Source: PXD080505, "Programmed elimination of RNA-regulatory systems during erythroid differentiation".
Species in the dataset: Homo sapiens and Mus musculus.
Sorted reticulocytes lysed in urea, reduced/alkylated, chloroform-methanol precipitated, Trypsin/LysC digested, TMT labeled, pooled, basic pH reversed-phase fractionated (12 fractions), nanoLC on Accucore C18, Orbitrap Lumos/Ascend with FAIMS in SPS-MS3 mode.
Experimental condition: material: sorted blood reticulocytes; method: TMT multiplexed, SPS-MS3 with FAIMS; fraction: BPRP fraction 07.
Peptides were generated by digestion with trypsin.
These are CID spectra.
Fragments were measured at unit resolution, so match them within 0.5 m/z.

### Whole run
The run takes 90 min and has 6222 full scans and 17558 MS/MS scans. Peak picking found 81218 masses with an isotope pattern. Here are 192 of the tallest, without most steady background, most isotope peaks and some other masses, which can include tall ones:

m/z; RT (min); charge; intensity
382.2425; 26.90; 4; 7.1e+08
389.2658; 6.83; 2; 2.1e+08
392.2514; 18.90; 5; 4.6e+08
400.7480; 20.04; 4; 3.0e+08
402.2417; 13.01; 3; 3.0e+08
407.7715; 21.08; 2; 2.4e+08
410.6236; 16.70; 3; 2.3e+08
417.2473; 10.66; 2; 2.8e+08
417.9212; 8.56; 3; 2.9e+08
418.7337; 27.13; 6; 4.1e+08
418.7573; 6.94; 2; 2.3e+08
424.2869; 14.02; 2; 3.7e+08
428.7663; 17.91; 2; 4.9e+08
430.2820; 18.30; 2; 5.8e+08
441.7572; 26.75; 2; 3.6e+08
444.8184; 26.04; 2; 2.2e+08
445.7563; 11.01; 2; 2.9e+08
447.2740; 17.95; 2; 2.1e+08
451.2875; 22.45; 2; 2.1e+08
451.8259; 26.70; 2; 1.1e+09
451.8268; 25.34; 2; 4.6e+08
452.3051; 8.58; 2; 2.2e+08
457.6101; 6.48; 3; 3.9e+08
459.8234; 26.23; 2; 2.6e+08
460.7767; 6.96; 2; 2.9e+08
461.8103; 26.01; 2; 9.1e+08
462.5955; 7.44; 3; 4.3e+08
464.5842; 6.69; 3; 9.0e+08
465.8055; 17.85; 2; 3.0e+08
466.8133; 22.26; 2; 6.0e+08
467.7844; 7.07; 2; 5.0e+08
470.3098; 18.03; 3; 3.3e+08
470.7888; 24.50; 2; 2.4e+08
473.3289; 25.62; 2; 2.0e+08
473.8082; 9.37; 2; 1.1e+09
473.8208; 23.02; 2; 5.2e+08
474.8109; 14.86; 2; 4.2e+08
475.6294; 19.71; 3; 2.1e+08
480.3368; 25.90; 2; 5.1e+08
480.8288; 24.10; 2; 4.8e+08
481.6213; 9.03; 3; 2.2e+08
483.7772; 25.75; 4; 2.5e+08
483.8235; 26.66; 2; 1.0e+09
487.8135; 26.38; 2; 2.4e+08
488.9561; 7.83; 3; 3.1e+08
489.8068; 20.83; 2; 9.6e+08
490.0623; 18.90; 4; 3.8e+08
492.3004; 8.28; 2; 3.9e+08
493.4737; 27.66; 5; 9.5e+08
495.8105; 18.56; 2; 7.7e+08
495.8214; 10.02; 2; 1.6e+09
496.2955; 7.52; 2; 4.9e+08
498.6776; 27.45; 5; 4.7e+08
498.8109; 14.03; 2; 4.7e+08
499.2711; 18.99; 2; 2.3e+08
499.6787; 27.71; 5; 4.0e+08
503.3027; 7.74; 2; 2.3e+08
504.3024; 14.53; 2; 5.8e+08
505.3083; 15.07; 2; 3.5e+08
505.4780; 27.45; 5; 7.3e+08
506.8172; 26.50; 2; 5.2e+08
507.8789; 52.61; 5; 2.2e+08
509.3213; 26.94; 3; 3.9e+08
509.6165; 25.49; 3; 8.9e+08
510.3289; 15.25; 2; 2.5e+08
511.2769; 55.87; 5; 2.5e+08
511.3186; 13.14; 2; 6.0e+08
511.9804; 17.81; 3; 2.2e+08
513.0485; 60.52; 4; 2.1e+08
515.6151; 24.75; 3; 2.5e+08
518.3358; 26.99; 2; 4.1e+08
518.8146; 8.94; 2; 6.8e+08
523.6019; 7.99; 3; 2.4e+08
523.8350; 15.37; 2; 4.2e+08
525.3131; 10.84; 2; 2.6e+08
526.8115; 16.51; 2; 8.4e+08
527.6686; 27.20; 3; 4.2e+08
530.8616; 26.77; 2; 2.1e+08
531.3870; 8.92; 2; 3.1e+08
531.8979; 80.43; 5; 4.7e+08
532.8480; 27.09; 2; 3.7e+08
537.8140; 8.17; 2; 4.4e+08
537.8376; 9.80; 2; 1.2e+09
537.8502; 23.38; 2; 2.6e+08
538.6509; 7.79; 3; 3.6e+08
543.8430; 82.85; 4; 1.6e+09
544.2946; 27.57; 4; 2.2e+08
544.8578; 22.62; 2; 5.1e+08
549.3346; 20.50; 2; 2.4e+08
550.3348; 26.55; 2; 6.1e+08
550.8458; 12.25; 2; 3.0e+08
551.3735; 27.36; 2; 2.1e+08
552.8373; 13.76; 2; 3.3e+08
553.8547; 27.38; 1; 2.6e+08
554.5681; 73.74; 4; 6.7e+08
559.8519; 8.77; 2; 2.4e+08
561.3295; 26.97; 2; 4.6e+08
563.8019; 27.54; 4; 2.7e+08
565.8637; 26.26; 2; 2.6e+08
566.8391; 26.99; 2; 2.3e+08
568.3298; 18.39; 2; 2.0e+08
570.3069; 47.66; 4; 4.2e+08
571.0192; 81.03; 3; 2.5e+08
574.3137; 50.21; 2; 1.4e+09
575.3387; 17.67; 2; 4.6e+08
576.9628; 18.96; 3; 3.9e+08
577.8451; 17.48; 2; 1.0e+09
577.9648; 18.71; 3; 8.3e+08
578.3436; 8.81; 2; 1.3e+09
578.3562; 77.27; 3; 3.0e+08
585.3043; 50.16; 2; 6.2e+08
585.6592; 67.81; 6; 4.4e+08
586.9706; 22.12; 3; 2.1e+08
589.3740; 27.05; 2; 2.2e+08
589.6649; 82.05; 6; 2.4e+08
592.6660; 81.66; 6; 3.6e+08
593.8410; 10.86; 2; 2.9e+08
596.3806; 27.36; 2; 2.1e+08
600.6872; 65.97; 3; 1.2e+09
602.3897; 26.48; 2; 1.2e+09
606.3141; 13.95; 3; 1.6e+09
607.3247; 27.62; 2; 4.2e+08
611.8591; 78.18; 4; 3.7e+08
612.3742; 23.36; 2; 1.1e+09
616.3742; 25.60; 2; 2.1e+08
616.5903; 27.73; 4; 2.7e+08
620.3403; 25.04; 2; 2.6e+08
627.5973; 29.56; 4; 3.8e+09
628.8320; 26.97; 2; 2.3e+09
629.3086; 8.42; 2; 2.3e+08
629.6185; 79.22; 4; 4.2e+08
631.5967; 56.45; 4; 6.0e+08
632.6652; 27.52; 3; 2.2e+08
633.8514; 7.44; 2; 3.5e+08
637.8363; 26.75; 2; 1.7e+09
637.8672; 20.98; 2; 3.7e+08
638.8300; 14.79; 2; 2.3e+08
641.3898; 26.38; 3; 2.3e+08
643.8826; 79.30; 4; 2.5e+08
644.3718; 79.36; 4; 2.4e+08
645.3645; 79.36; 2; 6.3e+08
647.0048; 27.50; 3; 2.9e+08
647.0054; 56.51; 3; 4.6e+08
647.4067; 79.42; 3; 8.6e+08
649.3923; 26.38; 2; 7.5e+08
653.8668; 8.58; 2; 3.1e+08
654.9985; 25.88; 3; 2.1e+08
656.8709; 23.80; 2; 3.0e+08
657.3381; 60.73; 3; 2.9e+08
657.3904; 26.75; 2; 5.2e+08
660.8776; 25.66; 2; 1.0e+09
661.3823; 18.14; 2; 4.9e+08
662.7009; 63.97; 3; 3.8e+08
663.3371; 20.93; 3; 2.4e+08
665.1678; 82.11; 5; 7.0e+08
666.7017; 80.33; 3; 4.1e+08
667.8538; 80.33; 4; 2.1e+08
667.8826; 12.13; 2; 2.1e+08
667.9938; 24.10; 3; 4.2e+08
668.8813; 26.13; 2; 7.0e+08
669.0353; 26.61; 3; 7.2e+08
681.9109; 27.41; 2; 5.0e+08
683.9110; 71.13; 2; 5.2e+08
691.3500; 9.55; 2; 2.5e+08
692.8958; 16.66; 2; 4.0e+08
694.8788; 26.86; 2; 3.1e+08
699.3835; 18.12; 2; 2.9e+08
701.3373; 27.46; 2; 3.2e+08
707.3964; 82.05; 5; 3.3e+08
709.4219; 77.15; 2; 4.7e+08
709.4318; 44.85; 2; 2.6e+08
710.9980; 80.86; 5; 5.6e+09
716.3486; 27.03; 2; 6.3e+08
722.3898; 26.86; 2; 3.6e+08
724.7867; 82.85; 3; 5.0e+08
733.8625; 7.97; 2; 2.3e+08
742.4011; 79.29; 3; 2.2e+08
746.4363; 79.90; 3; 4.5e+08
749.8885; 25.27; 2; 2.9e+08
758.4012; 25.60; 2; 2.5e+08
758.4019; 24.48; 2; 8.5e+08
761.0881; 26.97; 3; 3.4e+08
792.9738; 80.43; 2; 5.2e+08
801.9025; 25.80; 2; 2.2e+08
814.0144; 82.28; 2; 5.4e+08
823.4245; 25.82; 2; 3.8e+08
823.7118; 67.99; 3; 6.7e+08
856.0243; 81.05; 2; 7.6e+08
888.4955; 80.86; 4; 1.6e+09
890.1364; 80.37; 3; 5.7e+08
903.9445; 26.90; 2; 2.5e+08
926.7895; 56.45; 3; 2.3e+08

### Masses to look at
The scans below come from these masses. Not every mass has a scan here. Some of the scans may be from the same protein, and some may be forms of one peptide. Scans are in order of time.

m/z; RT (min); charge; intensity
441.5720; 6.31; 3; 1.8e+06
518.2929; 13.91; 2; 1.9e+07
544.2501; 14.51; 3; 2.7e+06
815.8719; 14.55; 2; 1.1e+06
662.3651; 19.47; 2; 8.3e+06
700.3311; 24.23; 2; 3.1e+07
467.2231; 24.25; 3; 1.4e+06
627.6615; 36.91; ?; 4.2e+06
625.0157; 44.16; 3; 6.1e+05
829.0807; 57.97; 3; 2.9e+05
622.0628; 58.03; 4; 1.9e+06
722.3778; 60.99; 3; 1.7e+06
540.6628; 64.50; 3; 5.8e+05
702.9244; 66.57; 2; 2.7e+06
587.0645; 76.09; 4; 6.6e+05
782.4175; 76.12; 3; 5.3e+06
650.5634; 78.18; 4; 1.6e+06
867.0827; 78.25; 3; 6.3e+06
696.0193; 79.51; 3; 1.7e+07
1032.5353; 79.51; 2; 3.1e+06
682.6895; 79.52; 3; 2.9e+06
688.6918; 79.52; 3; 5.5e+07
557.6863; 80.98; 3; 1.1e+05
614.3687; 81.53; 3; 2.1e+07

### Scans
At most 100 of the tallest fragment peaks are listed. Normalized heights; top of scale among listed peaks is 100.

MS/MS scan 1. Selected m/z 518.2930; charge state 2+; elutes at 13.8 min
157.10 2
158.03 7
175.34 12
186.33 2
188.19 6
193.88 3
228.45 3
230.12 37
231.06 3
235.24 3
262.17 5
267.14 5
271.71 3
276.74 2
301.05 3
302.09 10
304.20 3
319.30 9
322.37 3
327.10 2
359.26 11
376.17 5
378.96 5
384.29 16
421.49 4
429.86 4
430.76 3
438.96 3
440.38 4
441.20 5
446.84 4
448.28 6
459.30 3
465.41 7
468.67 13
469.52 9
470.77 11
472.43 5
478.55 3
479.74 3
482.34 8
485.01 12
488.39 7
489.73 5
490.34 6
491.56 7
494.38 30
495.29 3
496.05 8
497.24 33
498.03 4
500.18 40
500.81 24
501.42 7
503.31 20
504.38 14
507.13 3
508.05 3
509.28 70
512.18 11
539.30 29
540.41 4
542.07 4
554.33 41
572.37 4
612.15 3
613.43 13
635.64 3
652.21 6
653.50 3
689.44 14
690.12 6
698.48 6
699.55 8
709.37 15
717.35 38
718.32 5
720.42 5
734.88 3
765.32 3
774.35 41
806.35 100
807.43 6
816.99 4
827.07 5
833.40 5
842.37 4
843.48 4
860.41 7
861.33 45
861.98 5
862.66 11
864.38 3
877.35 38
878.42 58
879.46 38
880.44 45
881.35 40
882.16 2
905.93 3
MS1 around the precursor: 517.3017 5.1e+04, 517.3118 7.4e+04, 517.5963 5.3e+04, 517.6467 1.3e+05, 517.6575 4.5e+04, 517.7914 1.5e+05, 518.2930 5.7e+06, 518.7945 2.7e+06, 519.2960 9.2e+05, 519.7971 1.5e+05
Peak identities: y1 = 175.34; y2 = 262.17; y3 = 319.30; y4 = 482.34; y5 = 539.30; y7 = 709.37; b2 = 384.29; b3 = 497.24; b4 = 554.33; b5 = 717.35; b6 = 774.35; b7 = 861.33; y1-H2O = 157.10; y3-NH3 = 302.09; a5 = 689.44; prec-H2O^2 = 509.28; y5 isotope = 540.41; b5 isotope = 718.32
Leading candidate: (tmt)-PGLGYGSR
Conf.: 99%
From: Glutathione S-transferase 3, mitochondrial (Mgst3, Q9CPU4)

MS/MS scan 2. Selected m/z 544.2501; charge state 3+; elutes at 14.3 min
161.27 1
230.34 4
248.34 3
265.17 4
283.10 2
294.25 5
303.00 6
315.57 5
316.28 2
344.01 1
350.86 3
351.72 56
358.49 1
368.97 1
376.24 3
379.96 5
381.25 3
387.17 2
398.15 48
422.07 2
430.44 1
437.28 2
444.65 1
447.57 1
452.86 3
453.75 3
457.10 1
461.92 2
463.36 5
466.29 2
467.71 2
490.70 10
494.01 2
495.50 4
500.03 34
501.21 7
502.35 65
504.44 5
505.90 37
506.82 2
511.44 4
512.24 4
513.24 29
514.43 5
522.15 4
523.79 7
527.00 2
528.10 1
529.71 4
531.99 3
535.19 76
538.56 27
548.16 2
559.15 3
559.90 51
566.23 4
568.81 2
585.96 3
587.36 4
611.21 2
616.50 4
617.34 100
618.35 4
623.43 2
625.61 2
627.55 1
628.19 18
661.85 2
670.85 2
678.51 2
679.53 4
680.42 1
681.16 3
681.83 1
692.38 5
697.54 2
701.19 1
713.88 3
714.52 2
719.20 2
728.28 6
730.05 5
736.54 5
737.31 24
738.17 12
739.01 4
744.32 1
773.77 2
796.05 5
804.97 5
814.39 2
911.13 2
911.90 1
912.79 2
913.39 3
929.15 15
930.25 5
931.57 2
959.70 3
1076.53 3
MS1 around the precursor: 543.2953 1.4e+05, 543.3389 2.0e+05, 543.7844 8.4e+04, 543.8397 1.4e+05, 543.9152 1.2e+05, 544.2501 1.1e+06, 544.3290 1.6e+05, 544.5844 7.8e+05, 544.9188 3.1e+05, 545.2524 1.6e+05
Peak identities: y3 = 398.15; y4 = 513.24; y5 = 628.19; y7 = 929.15; b1 = 587.36; b2^2 = 351.72; b4^2 = 502.35; b5^2 = 559.90; b6^2 = 617.34; prec-H2O^3 = 538.56; y4 isotope = 514.43; y7 isotope = 930.25
Leading candidate: (tmt)-K(tmt)DWDDDQND, carrying a sodium ion in place of a proton (+21.982 Da) at an undetermined site
Conf.: 90%
From: T-complex protein 1 subunit theta (Cct8, P42932)

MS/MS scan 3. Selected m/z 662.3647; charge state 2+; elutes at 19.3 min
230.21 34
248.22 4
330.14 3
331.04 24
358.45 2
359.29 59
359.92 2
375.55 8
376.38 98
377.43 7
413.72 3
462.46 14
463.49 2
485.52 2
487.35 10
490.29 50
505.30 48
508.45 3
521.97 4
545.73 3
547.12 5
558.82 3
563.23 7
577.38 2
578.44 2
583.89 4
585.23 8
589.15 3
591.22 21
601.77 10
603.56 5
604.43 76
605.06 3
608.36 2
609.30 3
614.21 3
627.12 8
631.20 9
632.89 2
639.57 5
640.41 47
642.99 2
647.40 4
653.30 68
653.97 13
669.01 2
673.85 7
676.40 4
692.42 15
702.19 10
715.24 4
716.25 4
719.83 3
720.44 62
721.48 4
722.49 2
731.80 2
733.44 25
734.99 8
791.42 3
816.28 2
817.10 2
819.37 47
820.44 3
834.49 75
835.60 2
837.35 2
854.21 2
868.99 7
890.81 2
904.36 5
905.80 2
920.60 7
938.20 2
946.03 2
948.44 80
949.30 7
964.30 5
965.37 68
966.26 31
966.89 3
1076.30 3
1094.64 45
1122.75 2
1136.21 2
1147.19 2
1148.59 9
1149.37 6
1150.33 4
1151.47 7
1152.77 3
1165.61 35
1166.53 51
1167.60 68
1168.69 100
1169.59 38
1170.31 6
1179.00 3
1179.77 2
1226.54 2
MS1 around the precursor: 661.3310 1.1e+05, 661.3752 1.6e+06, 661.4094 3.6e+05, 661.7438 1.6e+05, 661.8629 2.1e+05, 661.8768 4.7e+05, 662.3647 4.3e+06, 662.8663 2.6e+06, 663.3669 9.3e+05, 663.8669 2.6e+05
Peak identities: y1 = 376.38; y2 = 505.30; y3 = 604.43; y4 = 733.44; y5 = 834.49; y6 = 965.37; b1 = 359.29; b2 = 490.29; b3 = 591.22; b4 = 720.44; b5 = 819.37; b6 = 948.44; y2-H2O = 487.35; a2 = 462.46; a3 = 563.23; a4 = 692.42; a5 = 791.42; prec-H2O^2 = 653.30; y1 isotope = 377.43; b4 isotope = 721.48; b5 isotope = 820.44; y5 isotope = 835.60; b6 isotope = 949.30; y6 isotope = 966.26
Leading candidate: (tmt)-EMTEVEK(tmt)
Conf.: 99%
From: ATP-binding cassette sub-family B member 10, mitochondrial (Abcb10, Q9JI39)

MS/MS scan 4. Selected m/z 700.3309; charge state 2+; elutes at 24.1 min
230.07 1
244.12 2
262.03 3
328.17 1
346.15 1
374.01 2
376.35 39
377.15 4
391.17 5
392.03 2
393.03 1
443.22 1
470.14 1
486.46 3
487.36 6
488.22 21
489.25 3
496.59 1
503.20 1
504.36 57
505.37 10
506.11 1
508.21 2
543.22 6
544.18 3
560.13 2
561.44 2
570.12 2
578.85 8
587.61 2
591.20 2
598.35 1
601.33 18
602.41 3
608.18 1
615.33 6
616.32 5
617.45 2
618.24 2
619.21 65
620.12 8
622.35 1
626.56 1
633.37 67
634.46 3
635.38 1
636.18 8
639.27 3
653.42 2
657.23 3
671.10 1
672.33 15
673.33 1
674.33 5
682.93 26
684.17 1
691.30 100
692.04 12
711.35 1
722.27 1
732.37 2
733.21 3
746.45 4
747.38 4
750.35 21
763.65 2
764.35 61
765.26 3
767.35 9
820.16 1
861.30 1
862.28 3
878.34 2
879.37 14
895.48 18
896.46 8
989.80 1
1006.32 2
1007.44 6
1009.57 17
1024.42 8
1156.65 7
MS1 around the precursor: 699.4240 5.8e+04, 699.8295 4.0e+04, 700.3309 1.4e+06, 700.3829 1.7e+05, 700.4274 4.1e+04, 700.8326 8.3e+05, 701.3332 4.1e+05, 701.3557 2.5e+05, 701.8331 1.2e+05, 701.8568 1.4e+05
Peak identities: y1 = 376.35; y2 = 504.36; y3 = 633.37; y4 = 764.35; y5 = 895.48; y6 = 1009.57; y7 = 1156.65; y7^2 = 578.85; b2 = 244.12; b3 = 391.17; b6 = 767.35; b8 = 1024.42; y2-H2O = 486.46; y3-H2O = 615.33; y4-H2O = 746.45; b4-NH3 = 488.22; b5-H2O = 618.24; b5-NH3 = 619.21; b6-NH3 = 750.35; b7-NH3 = 879.37; b8-NH3 = 1007.44; b5 or y8^2 = 636.18; prec-H2O^2 = 691.30; b3 isotope = 392.03; b4-NH3 isotope = 489.25; y2 isotope = 505.37; b5-NH3 isotope = 620.12; y3 isotope = 634.46; y4 isotope = 765.26
Leading candidate: QDFNMMEQK(tmt)
Conf.: 99%
From: Alpha-adducin (Add1, Q9QYC0)

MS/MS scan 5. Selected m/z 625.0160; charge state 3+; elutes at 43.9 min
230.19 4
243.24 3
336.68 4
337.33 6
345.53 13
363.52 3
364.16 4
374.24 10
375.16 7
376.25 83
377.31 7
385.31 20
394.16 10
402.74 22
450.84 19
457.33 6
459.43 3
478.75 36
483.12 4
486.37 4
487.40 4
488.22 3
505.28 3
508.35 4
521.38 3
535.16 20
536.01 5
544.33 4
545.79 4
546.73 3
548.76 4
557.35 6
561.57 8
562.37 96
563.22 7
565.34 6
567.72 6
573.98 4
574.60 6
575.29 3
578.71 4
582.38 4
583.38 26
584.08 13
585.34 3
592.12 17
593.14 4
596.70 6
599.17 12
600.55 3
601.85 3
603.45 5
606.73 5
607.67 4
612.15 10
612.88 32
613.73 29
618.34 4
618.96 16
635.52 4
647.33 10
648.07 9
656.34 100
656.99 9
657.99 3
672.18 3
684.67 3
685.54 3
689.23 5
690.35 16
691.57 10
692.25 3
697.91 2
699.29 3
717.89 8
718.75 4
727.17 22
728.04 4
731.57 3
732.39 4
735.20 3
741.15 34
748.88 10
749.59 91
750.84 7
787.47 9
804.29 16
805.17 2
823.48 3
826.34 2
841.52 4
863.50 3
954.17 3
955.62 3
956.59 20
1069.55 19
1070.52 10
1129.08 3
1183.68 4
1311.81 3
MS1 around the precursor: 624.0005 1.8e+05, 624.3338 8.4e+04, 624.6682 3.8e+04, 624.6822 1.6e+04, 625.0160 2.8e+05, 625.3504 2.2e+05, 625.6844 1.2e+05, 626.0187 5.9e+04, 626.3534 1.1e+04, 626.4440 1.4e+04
Peak identities: y1 = 376.25; y2 = 562.37; y3 = 690.35; y4 = 804.29; y4^2 = 402.74; y5^2 = 459.43; y7^2 = 573.98; b2 = 486.37; b3 = 599.17; b4 = 727.17; b5 = 841.52; b6 = 956.59; b6^2 = 478.75; b7 = 1069.55; b7^2 = 535.16; b8 = 1183.68; b8^2 = 592.12; b9^2 = 656.34; b10^2 = 749.59; y2-H2O = 544.33; y4-NH3 = 787.47; b8-H2O^2 = 583.38; b9-H2O^2 = 647.33; prec-H2O^3 = 618.96; y1 isotope = 377.31; y2 isotope = 563.22; b4 isotope = 728.04; y4 isotope = 805.17; b7 isotope = 1070.52
Leading candidate: (tmt)-QQIQNDLNQWK(tmt)
Conf.: 99%
From: Desmoplakin (DSP, P15924, Homo sapiens)

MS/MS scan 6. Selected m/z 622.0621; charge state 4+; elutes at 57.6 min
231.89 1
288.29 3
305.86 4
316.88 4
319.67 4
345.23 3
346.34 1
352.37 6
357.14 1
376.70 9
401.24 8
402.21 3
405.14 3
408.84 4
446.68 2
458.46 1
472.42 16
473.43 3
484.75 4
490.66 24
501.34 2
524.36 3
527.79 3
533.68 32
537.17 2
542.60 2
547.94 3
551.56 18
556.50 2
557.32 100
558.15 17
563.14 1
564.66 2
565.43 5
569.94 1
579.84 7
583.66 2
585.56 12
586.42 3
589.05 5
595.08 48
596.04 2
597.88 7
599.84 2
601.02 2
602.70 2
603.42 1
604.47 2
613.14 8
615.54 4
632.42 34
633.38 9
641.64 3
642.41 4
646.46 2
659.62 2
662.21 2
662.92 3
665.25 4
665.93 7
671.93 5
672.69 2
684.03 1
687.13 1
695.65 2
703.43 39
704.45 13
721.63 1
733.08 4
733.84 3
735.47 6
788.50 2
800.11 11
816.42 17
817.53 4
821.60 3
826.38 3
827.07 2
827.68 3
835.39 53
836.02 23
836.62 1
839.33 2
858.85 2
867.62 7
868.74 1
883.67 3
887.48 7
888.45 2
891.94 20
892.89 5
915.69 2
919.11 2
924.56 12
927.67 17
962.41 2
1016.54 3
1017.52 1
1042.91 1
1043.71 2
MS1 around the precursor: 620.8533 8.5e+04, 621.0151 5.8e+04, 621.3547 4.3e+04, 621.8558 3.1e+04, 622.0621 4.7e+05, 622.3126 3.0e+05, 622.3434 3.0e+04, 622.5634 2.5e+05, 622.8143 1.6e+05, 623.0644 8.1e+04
Peak identities: y2 = 288.29; y3 = 401.24; y4 = 472.42; y5 = 632.42; y6 = 703.43; y7 = 816.42; y8 = 887.48; y9 = 1016.54; y15^2 = 867.62; y16^2 = 924.56; b3 = 501.34; b5^2 = 376.70; b11^3 = 490.66; b12^2 = 800.11; b12^3 = 533.68; b13^2 = 835.39; b14^2 = 891.94; b14^3 = 595.08; b15^2 = 927.67; b13^3 or y10-H2O^2 = 557.32; y3 isotope = 402.21; y5 isotope = 633.38; y6 isotope = 704.45; y7 isotope = 817.53; y8 isotope = 888.45; y9 isotope = 1017.52
Leading candidate: (tmt)-IGTHNGTFHC(cam)DEALAC(cam)ALLR
Conf.: 99%
From: MYG1 exonuclease (Myg1, Q9JK81)

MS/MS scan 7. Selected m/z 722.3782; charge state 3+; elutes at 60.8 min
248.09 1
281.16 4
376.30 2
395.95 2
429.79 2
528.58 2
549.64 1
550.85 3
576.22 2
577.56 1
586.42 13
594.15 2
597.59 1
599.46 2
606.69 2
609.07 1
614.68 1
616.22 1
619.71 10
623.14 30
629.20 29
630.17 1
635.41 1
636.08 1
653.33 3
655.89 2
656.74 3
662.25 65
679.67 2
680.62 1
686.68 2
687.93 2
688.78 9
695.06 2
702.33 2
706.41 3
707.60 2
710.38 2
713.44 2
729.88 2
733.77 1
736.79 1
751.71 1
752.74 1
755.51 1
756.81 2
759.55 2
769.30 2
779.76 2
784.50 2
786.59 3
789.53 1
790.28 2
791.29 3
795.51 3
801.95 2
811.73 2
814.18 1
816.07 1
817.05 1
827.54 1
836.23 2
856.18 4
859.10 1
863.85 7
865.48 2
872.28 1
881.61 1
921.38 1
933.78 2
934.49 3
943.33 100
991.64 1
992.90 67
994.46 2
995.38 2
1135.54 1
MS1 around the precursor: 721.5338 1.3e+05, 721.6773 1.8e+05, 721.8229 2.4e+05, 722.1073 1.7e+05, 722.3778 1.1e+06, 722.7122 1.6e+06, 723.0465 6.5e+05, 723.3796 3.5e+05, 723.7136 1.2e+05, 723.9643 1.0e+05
Peak identities: y2 = 281.16; y5 = 576.22; y7 = 790.28; y7^2 = 395.95; y9 = 994.46; b9^2 = 550.85; b10^2 = 586.42; b12^2 = 688.78; b14^2 = 795.51; b15^2 = 863.85; b17^2 = 943.33; b18^2 = 992.90; b13-H2O^2 = 729.88; b14-H2O^2 = 786.59
Leading candidate: (tmt)-GSTNLGVNQAGFTLHSAVY
Conf.: 99%
From: Alpha-adducin (Add1, Q9QYC0)

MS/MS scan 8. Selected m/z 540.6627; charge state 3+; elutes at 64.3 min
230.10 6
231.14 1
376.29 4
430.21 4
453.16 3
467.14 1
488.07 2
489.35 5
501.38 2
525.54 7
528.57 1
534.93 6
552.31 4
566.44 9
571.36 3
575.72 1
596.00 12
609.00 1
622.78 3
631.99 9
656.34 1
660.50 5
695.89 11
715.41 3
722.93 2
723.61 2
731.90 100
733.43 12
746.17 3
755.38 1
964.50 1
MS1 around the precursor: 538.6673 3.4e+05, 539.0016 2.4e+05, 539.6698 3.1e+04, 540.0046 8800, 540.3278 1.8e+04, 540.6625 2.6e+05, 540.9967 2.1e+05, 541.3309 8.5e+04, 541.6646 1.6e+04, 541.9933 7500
Peak identities: y1 = 376.29; y2 = 489.35; y6 = 964.50; y8^2 = 596.00; y9^2 = 660.50; b2 = 430.21; b5 = 755.38; b8^2 = 566.44; b9^2 = 622.78; prec-H2O^3 = 534.93
Leading candidate: (tmt)-AELIVQPELK(tmt) with a sodium ion in place of a proton (+21.982 Da) (unlocalised)
Conf.: 90%
From: Desmoplakin (DSP, P15924, Homo sapiens)

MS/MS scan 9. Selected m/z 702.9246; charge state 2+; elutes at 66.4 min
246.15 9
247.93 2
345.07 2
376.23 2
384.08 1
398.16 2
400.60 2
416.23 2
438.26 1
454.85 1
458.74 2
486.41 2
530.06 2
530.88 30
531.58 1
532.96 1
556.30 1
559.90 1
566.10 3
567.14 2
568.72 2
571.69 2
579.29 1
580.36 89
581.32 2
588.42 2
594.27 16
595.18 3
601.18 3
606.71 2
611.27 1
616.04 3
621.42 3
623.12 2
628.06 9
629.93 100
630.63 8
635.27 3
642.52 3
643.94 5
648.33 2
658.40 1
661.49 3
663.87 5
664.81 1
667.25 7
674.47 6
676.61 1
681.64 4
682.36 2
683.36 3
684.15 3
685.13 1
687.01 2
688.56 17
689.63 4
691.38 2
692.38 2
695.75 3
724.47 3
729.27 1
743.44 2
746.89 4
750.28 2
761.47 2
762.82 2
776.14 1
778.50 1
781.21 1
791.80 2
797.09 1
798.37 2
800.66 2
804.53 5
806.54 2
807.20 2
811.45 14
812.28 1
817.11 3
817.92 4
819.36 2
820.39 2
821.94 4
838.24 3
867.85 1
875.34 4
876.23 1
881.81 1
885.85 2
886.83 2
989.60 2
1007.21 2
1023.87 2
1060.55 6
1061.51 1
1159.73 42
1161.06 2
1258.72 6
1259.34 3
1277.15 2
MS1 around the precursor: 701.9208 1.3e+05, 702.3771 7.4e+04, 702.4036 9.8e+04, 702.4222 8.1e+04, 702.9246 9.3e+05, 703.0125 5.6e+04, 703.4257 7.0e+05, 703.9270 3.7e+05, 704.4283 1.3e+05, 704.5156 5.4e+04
Peak identities: y2 = 246.15; y6 = 601.18; y8 = 811.45; b4 = 594.27; b6 = 804.53; b7 = 875.34; b8 = 989.60; b9 = 1060.55; b10 = 1159.73; b11 = 1258.72; b4 isotope = 595.18; y8 isotope = 812.28; b7 isotope = 876.23
Leading candidate: (tmt)-PAPVPLANAVVQ
Conf.: 99%
From: MYG1 exonuclease (Myg1, Q9JK81)

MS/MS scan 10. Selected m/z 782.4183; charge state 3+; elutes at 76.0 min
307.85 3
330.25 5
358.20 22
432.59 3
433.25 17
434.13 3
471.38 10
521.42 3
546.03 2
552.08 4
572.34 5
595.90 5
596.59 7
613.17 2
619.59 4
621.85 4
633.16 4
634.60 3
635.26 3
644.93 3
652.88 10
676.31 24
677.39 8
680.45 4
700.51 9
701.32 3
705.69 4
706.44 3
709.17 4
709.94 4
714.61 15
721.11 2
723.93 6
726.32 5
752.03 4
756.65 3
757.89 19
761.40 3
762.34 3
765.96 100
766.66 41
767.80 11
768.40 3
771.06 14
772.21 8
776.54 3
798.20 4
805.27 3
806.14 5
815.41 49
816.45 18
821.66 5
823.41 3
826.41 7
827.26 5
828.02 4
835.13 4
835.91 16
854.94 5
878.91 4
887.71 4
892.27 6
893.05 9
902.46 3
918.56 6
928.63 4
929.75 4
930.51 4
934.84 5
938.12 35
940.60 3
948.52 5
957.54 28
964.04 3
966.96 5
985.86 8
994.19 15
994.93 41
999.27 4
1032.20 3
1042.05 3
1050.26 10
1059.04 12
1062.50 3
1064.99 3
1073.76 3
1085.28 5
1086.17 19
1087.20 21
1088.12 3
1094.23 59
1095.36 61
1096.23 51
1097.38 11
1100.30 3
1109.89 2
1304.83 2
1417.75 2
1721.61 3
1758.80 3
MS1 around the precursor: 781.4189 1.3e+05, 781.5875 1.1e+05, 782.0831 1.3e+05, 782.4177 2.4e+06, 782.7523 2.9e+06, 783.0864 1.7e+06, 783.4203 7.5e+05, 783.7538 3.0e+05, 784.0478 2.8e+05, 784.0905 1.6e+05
Peak identities: y2 = 433.25; y4 = 676.31; y6 = 940.60; y8^2 = 595.90; y9^2 = 652.88; y10 = 1417.75; y11^2 = 765.96; y12^2 = 823.41; y14^2 = 938.12; y15^2 = 994.93; b1 = 358.20; b2 = 471.38; b3 = 572.34; b5 = 815.41; b6 = 928.63; b9^2 = 621.85; b12^2 = 835.91; b12-H2O^2 = 826.41; a1 = 330.25; b4 or y10-H2O^2 = 700.51; y2 isotope = 434.13; y4 isotope = 677.39; b5 isotope = 816.45
Leading candidate: (tmt)-QLTQDLLNSYIENEGK(tmt) + a sodium ion in place of a proton (+21.982 Da) (site open)
Conf.: 90%
From: Heat shock 70 kDa protein 4L (Hspa4l, P48722)

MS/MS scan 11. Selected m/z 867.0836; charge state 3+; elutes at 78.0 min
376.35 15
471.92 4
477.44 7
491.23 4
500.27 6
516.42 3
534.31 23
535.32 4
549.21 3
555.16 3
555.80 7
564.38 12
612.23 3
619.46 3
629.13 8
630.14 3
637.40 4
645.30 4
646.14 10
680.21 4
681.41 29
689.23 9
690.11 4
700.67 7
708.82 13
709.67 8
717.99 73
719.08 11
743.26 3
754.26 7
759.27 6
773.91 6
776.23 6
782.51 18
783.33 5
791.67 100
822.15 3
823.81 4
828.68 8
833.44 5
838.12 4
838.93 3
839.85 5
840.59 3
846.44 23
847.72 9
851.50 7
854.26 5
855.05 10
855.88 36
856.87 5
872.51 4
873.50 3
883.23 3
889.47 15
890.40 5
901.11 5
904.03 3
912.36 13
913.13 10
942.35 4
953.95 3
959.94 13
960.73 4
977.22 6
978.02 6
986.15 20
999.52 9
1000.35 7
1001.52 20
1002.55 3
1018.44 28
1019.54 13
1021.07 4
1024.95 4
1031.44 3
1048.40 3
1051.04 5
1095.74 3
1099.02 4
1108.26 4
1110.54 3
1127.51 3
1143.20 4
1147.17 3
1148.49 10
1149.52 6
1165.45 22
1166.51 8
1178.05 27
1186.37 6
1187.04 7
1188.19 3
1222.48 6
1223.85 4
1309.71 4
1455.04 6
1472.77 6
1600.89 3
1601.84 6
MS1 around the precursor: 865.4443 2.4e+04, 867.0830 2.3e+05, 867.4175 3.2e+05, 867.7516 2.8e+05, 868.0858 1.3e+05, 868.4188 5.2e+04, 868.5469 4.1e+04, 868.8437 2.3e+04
Peak identities: y1 = 376.35; y2 = 477.44; y3 = 534.31; y4 = 681.41; y7 = 999.52; y8 = 1127.51; y8^2 = 564.38; y10^2 = 689.23; y11^2 = 717.99; y12^2 = 791.67; y13^2 = 855.88; y14^2 = 912.36; y15^2 = 986.15; y18^2 = 1143.20; b5 = 500.27; b8 = 889.47; b9 = 1018.44; b10 = 1165.45; b11 = 1222.48; b12 = 1309.71; b13 = 1472.77; b17^2 = 959.94; y8-NH3 = 1110.54; y11-H2O^2 = 708.82; y12-H2O^2 = 782.51; b9-NH3 = 1001.52; b10-NH3 = 1148.49; y9^2 or b12-H2O^2 = 646.14; y3 isotope = 535.32; b8 isotope = 890.40; y7 isotope = 1000.35; b9-NH3 isotope = 1002.55; b9 isotope = 1019.54; b10-NH3 isotope = 1149.52; b10 isotope = 1166.51
Leading candidate: NISANEFLEFGSYQGNM(ox)FGTK(tmt)
Conf.: 99%
From: 55 kDa erythrocyte membrane protein (Mpp1, P70290)

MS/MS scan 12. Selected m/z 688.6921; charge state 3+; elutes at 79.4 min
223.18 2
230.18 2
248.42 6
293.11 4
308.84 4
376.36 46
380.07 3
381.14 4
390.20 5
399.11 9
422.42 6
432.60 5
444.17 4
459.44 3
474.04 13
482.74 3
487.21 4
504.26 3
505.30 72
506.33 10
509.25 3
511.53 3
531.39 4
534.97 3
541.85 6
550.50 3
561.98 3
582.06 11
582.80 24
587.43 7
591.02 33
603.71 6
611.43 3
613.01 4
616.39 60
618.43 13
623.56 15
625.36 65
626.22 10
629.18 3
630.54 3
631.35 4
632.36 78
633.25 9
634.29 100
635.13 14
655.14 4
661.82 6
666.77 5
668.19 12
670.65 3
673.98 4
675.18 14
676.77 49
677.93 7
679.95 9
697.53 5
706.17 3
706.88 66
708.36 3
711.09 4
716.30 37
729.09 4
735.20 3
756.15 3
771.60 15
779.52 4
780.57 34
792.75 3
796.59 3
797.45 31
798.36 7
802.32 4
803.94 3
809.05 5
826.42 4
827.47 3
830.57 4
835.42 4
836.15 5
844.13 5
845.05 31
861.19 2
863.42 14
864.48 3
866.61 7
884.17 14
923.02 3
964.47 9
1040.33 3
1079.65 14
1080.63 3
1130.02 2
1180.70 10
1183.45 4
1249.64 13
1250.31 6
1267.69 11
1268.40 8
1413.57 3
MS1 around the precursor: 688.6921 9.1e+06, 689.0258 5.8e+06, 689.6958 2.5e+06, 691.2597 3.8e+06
Peak identities: y1 = 376.36; y2 = 505.30; y3 = 634.29; y4 = 797.45; y4^2 = 399.11; y5 = 884.17; y9^2 = 675.18; b3 = 587.43; b5 = 863.42; b6 = 964.47; b6^2 = 482.74; b7 = 1079.65; b8 = 1180.70; b8^2 = 591.02; b9 = 1267.69; b11^2 = 780.57; b12^2 = 845.05; y2-H2O = 487.21; b8-H2O^2 = 582.06; b9-H2O = 1249.64; b9-H2O^2 = 625.36; b10-H2O^2 = 706.88; b11-H2O^2 = 771.60; b2 or b6-H2O^2 = 474.04; b4 or b10^2 = 716.30; y2 isotope = 506.33; y3 isotope = 635.13; y4 isotope = 798.36; b5 isotope = 864.48; b7 isotope = 1080.63
Leading candidate: (tmt)-MLLEFTDTSYEEK(tmt)
Conf.: 99%
From: Glutathione S-transferase Mu 5 (Gstm5, P48774)

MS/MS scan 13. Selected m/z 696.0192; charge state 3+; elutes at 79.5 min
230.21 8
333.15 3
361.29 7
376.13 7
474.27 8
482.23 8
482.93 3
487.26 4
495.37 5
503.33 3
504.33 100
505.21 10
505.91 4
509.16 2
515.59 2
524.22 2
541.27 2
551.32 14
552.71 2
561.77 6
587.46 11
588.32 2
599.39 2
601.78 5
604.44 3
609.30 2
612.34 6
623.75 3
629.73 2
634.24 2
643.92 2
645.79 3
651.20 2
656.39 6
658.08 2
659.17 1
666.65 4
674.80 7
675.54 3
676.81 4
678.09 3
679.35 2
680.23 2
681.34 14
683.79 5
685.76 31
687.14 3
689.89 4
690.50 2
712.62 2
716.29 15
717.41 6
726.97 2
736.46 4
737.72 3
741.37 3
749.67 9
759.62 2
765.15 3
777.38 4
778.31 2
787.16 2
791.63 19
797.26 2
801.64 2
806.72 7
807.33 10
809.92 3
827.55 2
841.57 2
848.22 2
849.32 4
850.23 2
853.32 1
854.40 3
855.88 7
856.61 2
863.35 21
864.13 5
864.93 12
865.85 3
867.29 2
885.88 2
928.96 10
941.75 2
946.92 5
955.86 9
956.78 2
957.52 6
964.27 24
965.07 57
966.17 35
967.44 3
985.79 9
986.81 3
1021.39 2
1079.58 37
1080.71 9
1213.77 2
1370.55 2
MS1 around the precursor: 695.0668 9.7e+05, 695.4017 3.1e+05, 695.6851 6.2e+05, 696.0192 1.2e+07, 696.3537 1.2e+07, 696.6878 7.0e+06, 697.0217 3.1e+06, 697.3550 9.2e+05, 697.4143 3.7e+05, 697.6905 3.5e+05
Relative to scan 12, this peptide measures about 21.98 Da heavier. Recurring here: that scan's b3, b6, b7 and y1. Shifted by that mass, divided by the ion's charge: that scan's b11^2 to 791.63, b12^2 to 855.88, y3 to 656.39, y9^2 to 685.76.
Peak identities: y1 = 376.13; y3 = 656.39; y6^2 = 504.33; y7^2 = 561.77; y8^2 = 612.34; y9 = 1370.55; y9^2 = 685.76; y11^2 = 807.33; b1 = 361.29; b2 = 474.27; b3 = 587.46; b4 = 716.29; b6 = 964.27; b7 = 1079.58; b9^2 = 634.24; b11^2 = 791.63; b12^2 = 855.88; y2-H2O = 487.26; a1 = 333.15; b5 or y12^2 = 863.35; b3 isotope = 588.32; b4 isotope = 717.41; b7 isotope = 1080.71
Leading candidate: (tmt)-MLLEFTDTSYEEK(tmt) with a sodium ion in place of a proton (+21.982 Da) (unlocalised)
Conf.: 90%
From: Glutathione S-transferase Mu 5 (Gstm5, P48774)

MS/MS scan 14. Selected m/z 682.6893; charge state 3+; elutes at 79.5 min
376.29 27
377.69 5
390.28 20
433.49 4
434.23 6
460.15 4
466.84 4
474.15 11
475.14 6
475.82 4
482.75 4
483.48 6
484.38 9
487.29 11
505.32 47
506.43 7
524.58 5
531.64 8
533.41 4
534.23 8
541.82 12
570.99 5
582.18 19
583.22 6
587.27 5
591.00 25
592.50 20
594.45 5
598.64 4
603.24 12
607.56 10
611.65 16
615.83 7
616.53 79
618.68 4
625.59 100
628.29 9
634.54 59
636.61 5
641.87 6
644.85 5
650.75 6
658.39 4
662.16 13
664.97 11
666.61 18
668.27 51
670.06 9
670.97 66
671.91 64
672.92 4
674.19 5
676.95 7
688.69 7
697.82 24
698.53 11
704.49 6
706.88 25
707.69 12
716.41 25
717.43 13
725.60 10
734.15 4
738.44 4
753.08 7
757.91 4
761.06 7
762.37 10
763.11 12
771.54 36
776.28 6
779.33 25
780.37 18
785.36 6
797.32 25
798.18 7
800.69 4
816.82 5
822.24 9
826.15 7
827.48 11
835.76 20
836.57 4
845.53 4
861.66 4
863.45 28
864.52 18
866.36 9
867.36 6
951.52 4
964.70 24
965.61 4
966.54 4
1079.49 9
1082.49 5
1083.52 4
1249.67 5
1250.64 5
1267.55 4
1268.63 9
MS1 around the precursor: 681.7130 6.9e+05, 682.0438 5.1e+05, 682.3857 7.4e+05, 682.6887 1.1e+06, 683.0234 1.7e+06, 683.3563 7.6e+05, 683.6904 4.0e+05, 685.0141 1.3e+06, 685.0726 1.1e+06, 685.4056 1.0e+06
Peak identities: y1 = 376.29; y2 = 505.32; y3 = 634.54; y4 = 797.32; y5 = 866.36; y6^2 = 484.38; y7 = 1082.49; y7^2 = 541.82; y8^2 = 592.50; b4 = 716.41; b5 = 863.45; b6^2 = 482.75; b7 = 1079.49; b8^2 = 591.00; b9 = 1249.67; b9^2 = 625.59; b10^2 = 706.88; b11^2 = 771.54; b12^2 = 835.76; y2-H2O = 487.29; b5-H2O = 845.53; b9-H2O^2 = 616.53; b10-H2O^2 = 697.82; b11-H2O^2 = 762.37; y2 isotope = 506.43; b4 isotope = 717.43; y4 isotope = 798.18; b5 isotope = 864.52; y5 isotope = 867.36; y7 isotope = 1083.52; b9 isotope = 1250.64
Leading candidate: (tmt)-MLLEFTDTS(-h2o)YEEK(tmt)
Conf.: 35%
Could also be: (tmt)-MLLEFTDTSYE(-h2o)EK(tmt) (prob. 30%); (tmt)-MLLEFTDT(-h2o)SYEEK(tmt) (prob. 15%)
Same sequence; the site is what is uncertain.
From: Glutathione S-transferase Mu 5 (Gstm5, P48774)

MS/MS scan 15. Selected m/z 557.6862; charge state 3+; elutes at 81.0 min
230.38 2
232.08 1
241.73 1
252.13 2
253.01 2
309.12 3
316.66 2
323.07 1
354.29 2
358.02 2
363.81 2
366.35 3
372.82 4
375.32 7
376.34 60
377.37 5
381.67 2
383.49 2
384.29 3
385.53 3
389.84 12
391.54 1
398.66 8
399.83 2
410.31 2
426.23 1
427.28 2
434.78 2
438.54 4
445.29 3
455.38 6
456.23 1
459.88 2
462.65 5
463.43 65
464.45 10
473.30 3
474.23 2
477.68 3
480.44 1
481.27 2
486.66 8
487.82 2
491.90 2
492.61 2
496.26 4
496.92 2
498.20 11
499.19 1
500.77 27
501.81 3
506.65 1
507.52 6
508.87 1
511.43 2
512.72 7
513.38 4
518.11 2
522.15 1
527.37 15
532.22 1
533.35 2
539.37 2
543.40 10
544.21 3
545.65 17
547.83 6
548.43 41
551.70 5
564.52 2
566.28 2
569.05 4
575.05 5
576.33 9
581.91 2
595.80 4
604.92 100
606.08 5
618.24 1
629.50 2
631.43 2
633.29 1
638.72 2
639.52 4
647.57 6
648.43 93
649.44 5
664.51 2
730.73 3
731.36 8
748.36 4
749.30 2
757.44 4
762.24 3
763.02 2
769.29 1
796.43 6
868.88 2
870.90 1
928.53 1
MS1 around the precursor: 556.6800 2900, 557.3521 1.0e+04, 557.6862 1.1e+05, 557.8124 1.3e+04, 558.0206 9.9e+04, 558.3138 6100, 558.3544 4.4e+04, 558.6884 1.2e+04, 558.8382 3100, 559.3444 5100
Peak identities: y1 = 376.34; y2 = 463.43; y3 = 576.33; y4 = 647.57; b3 = 527.37; b6 = 796.43; b6^2 = 398.66; b9^2 = 548.43; b10^2 = 604.92; b11^2 = 648.43; y2-H2O = 445.29; b6-H2O^2 = 389.84; y1 isotope = 377.37; y2 isotope = 464.45
Leading candidate: (tmt)-ALIPTALDALSK(tmt)
Conf.: 85%
Could also be: (tmt)-ALLPTALDALSK(tmt) (prob. 15%)
Mass alone cannot separate the I and L versions.
From: Ubiquitin carboxyl-terminal hydrolase 9X (Usp9x, P70398) (or a close relative)

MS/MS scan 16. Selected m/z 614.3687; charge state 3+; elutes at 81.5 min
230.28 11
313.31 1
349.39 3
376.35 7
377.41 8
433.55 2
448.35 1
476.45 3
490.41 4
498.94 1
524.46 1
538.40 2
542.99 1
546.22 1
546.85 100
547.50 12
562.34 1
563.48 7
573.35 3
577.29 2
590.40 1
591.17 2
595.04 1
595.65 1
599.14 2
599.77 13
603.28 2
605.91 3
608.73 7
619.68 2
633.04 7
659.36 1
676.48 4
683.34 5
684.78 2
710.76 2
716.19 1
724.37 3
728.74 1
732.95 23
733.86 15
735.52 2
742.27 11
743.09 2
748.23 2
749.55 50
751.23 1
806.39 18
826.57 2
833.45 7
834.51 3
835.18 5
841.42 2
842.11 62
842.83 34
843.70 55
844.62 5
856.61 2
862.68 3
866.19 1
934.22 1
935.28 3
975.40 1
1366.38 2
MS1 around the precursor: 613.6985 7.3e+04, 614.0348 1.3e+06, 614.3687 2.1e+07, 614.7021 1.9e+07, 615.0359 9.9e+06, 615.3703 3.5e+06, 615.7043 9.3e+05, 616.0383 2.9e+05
Peak identities: no ion series assigned
Leading candidate: unknown

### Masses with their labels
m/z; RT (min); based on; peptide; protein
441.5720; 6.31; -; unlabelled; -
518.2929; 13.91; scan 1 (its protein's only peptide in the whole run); (tmt)-PGLGYGSR; Mgst3 (rests on one peptide)
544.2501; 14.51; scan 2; (tmt)-K(tmt)DWDDDQND and a sodium ion in place of a proton (+21.982 Da), position not fixed by the fragments; Cct8
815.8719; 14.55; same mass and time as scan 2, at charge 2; (tmt)-K(tmt)DWDDDQND with a sodium ion in place of a proton (+21.982 Da) (unlocalised); Cct8
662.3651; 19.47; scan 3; (tmt)-EMTEVEK(tmt); Abcb10
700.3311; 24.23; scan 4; QDFNMMEQK(tmt); Add1
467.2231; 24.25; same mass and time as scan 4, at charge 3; QDFNMMEQK(tmt); Add1
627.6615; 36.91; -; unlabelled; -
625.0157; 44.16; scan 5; (tmt)-QQIQNDLNQWK(tmt); DSP
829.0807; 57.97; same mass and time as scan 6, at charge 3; (tmt)-IGTHNGTFHC(cam)DEALAC(cam)ALLR; Myg1
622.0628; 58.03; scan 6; (tmt)-IGTHNGTFHC(cam)DEALAC(cam)ALLR; Myg1
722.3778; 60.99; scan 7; (tmt)-GSTNLGVNQAGFTLHSAVY; Add1
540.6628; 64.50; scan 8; (tmt)-AELIVQPELK(tmt) and a sodium ion in place of a proton (+21.982 Da), position not fixed by the fragments; DSP
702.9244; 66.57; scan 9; (tmt)-PAPVPLANAVVQ; Myg1
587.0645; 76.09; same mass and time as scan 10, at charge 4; (tmt)-QLTQDLLNSYIENEGK(tmt) and a sodium ion in place of a proton (+21.982 Da), position not fixed by the fragments; Hspa4l
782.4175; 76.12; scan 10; (tmt)-QLTQDLLNSYIENEGK(tmt) with a sodium ion in place of a proton (+21.982 Da) (unlocalised); Hspa4l
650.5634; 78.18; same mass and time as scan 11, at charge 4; NISANEFLEFGSYQGNM(ox)FGTK(tmt); Mpp1
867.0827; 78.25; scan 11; NISANEFLEFGSYQGNM(ox)FGTK(tmt); Mpp1
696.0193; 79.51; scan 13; (tmt)-MLLEFTDTSYEEK(tmt) + a sodium ion in place of a proton (+21.982 Da) (site open); Gstm5
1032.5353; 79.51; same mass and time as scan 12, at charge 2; (tmt)-MLLEFTDTSYEEK(tmt); Gstm5
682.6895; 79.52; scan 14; (tmt)-MLLEFTDTS(-h2o)YEEK(tmt) (site uncertain); Gstm5
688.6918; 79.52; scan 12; (tmt)-MLLEFTDTSYEEK(tmt); Gstm5
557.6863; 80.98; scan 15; (tmt)-ALIPTALDALSK(tmt); Usp9x (or a close relative)
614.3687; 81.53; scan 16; unlabelled; -

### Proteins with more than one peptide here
- Scans 4 and 7: 2 peptides of Alpha-adducin (Add1, Q9QYC0). These scans cover residues 47-55 and 210-228 of its 735 residues.
- Scans 5 and 8: 2 peptides of Desmoplakin (DSP, P15924, Homo sapiens). These scans cover residues 85-94 and 1858-1868 of its 2871 residues.
- Scans 6 and 9: 2 peptides of MYG1 exonuclease (Myg1, Q9JK81). These scans cover residues 46-65 and 369-380 of its 380 residues.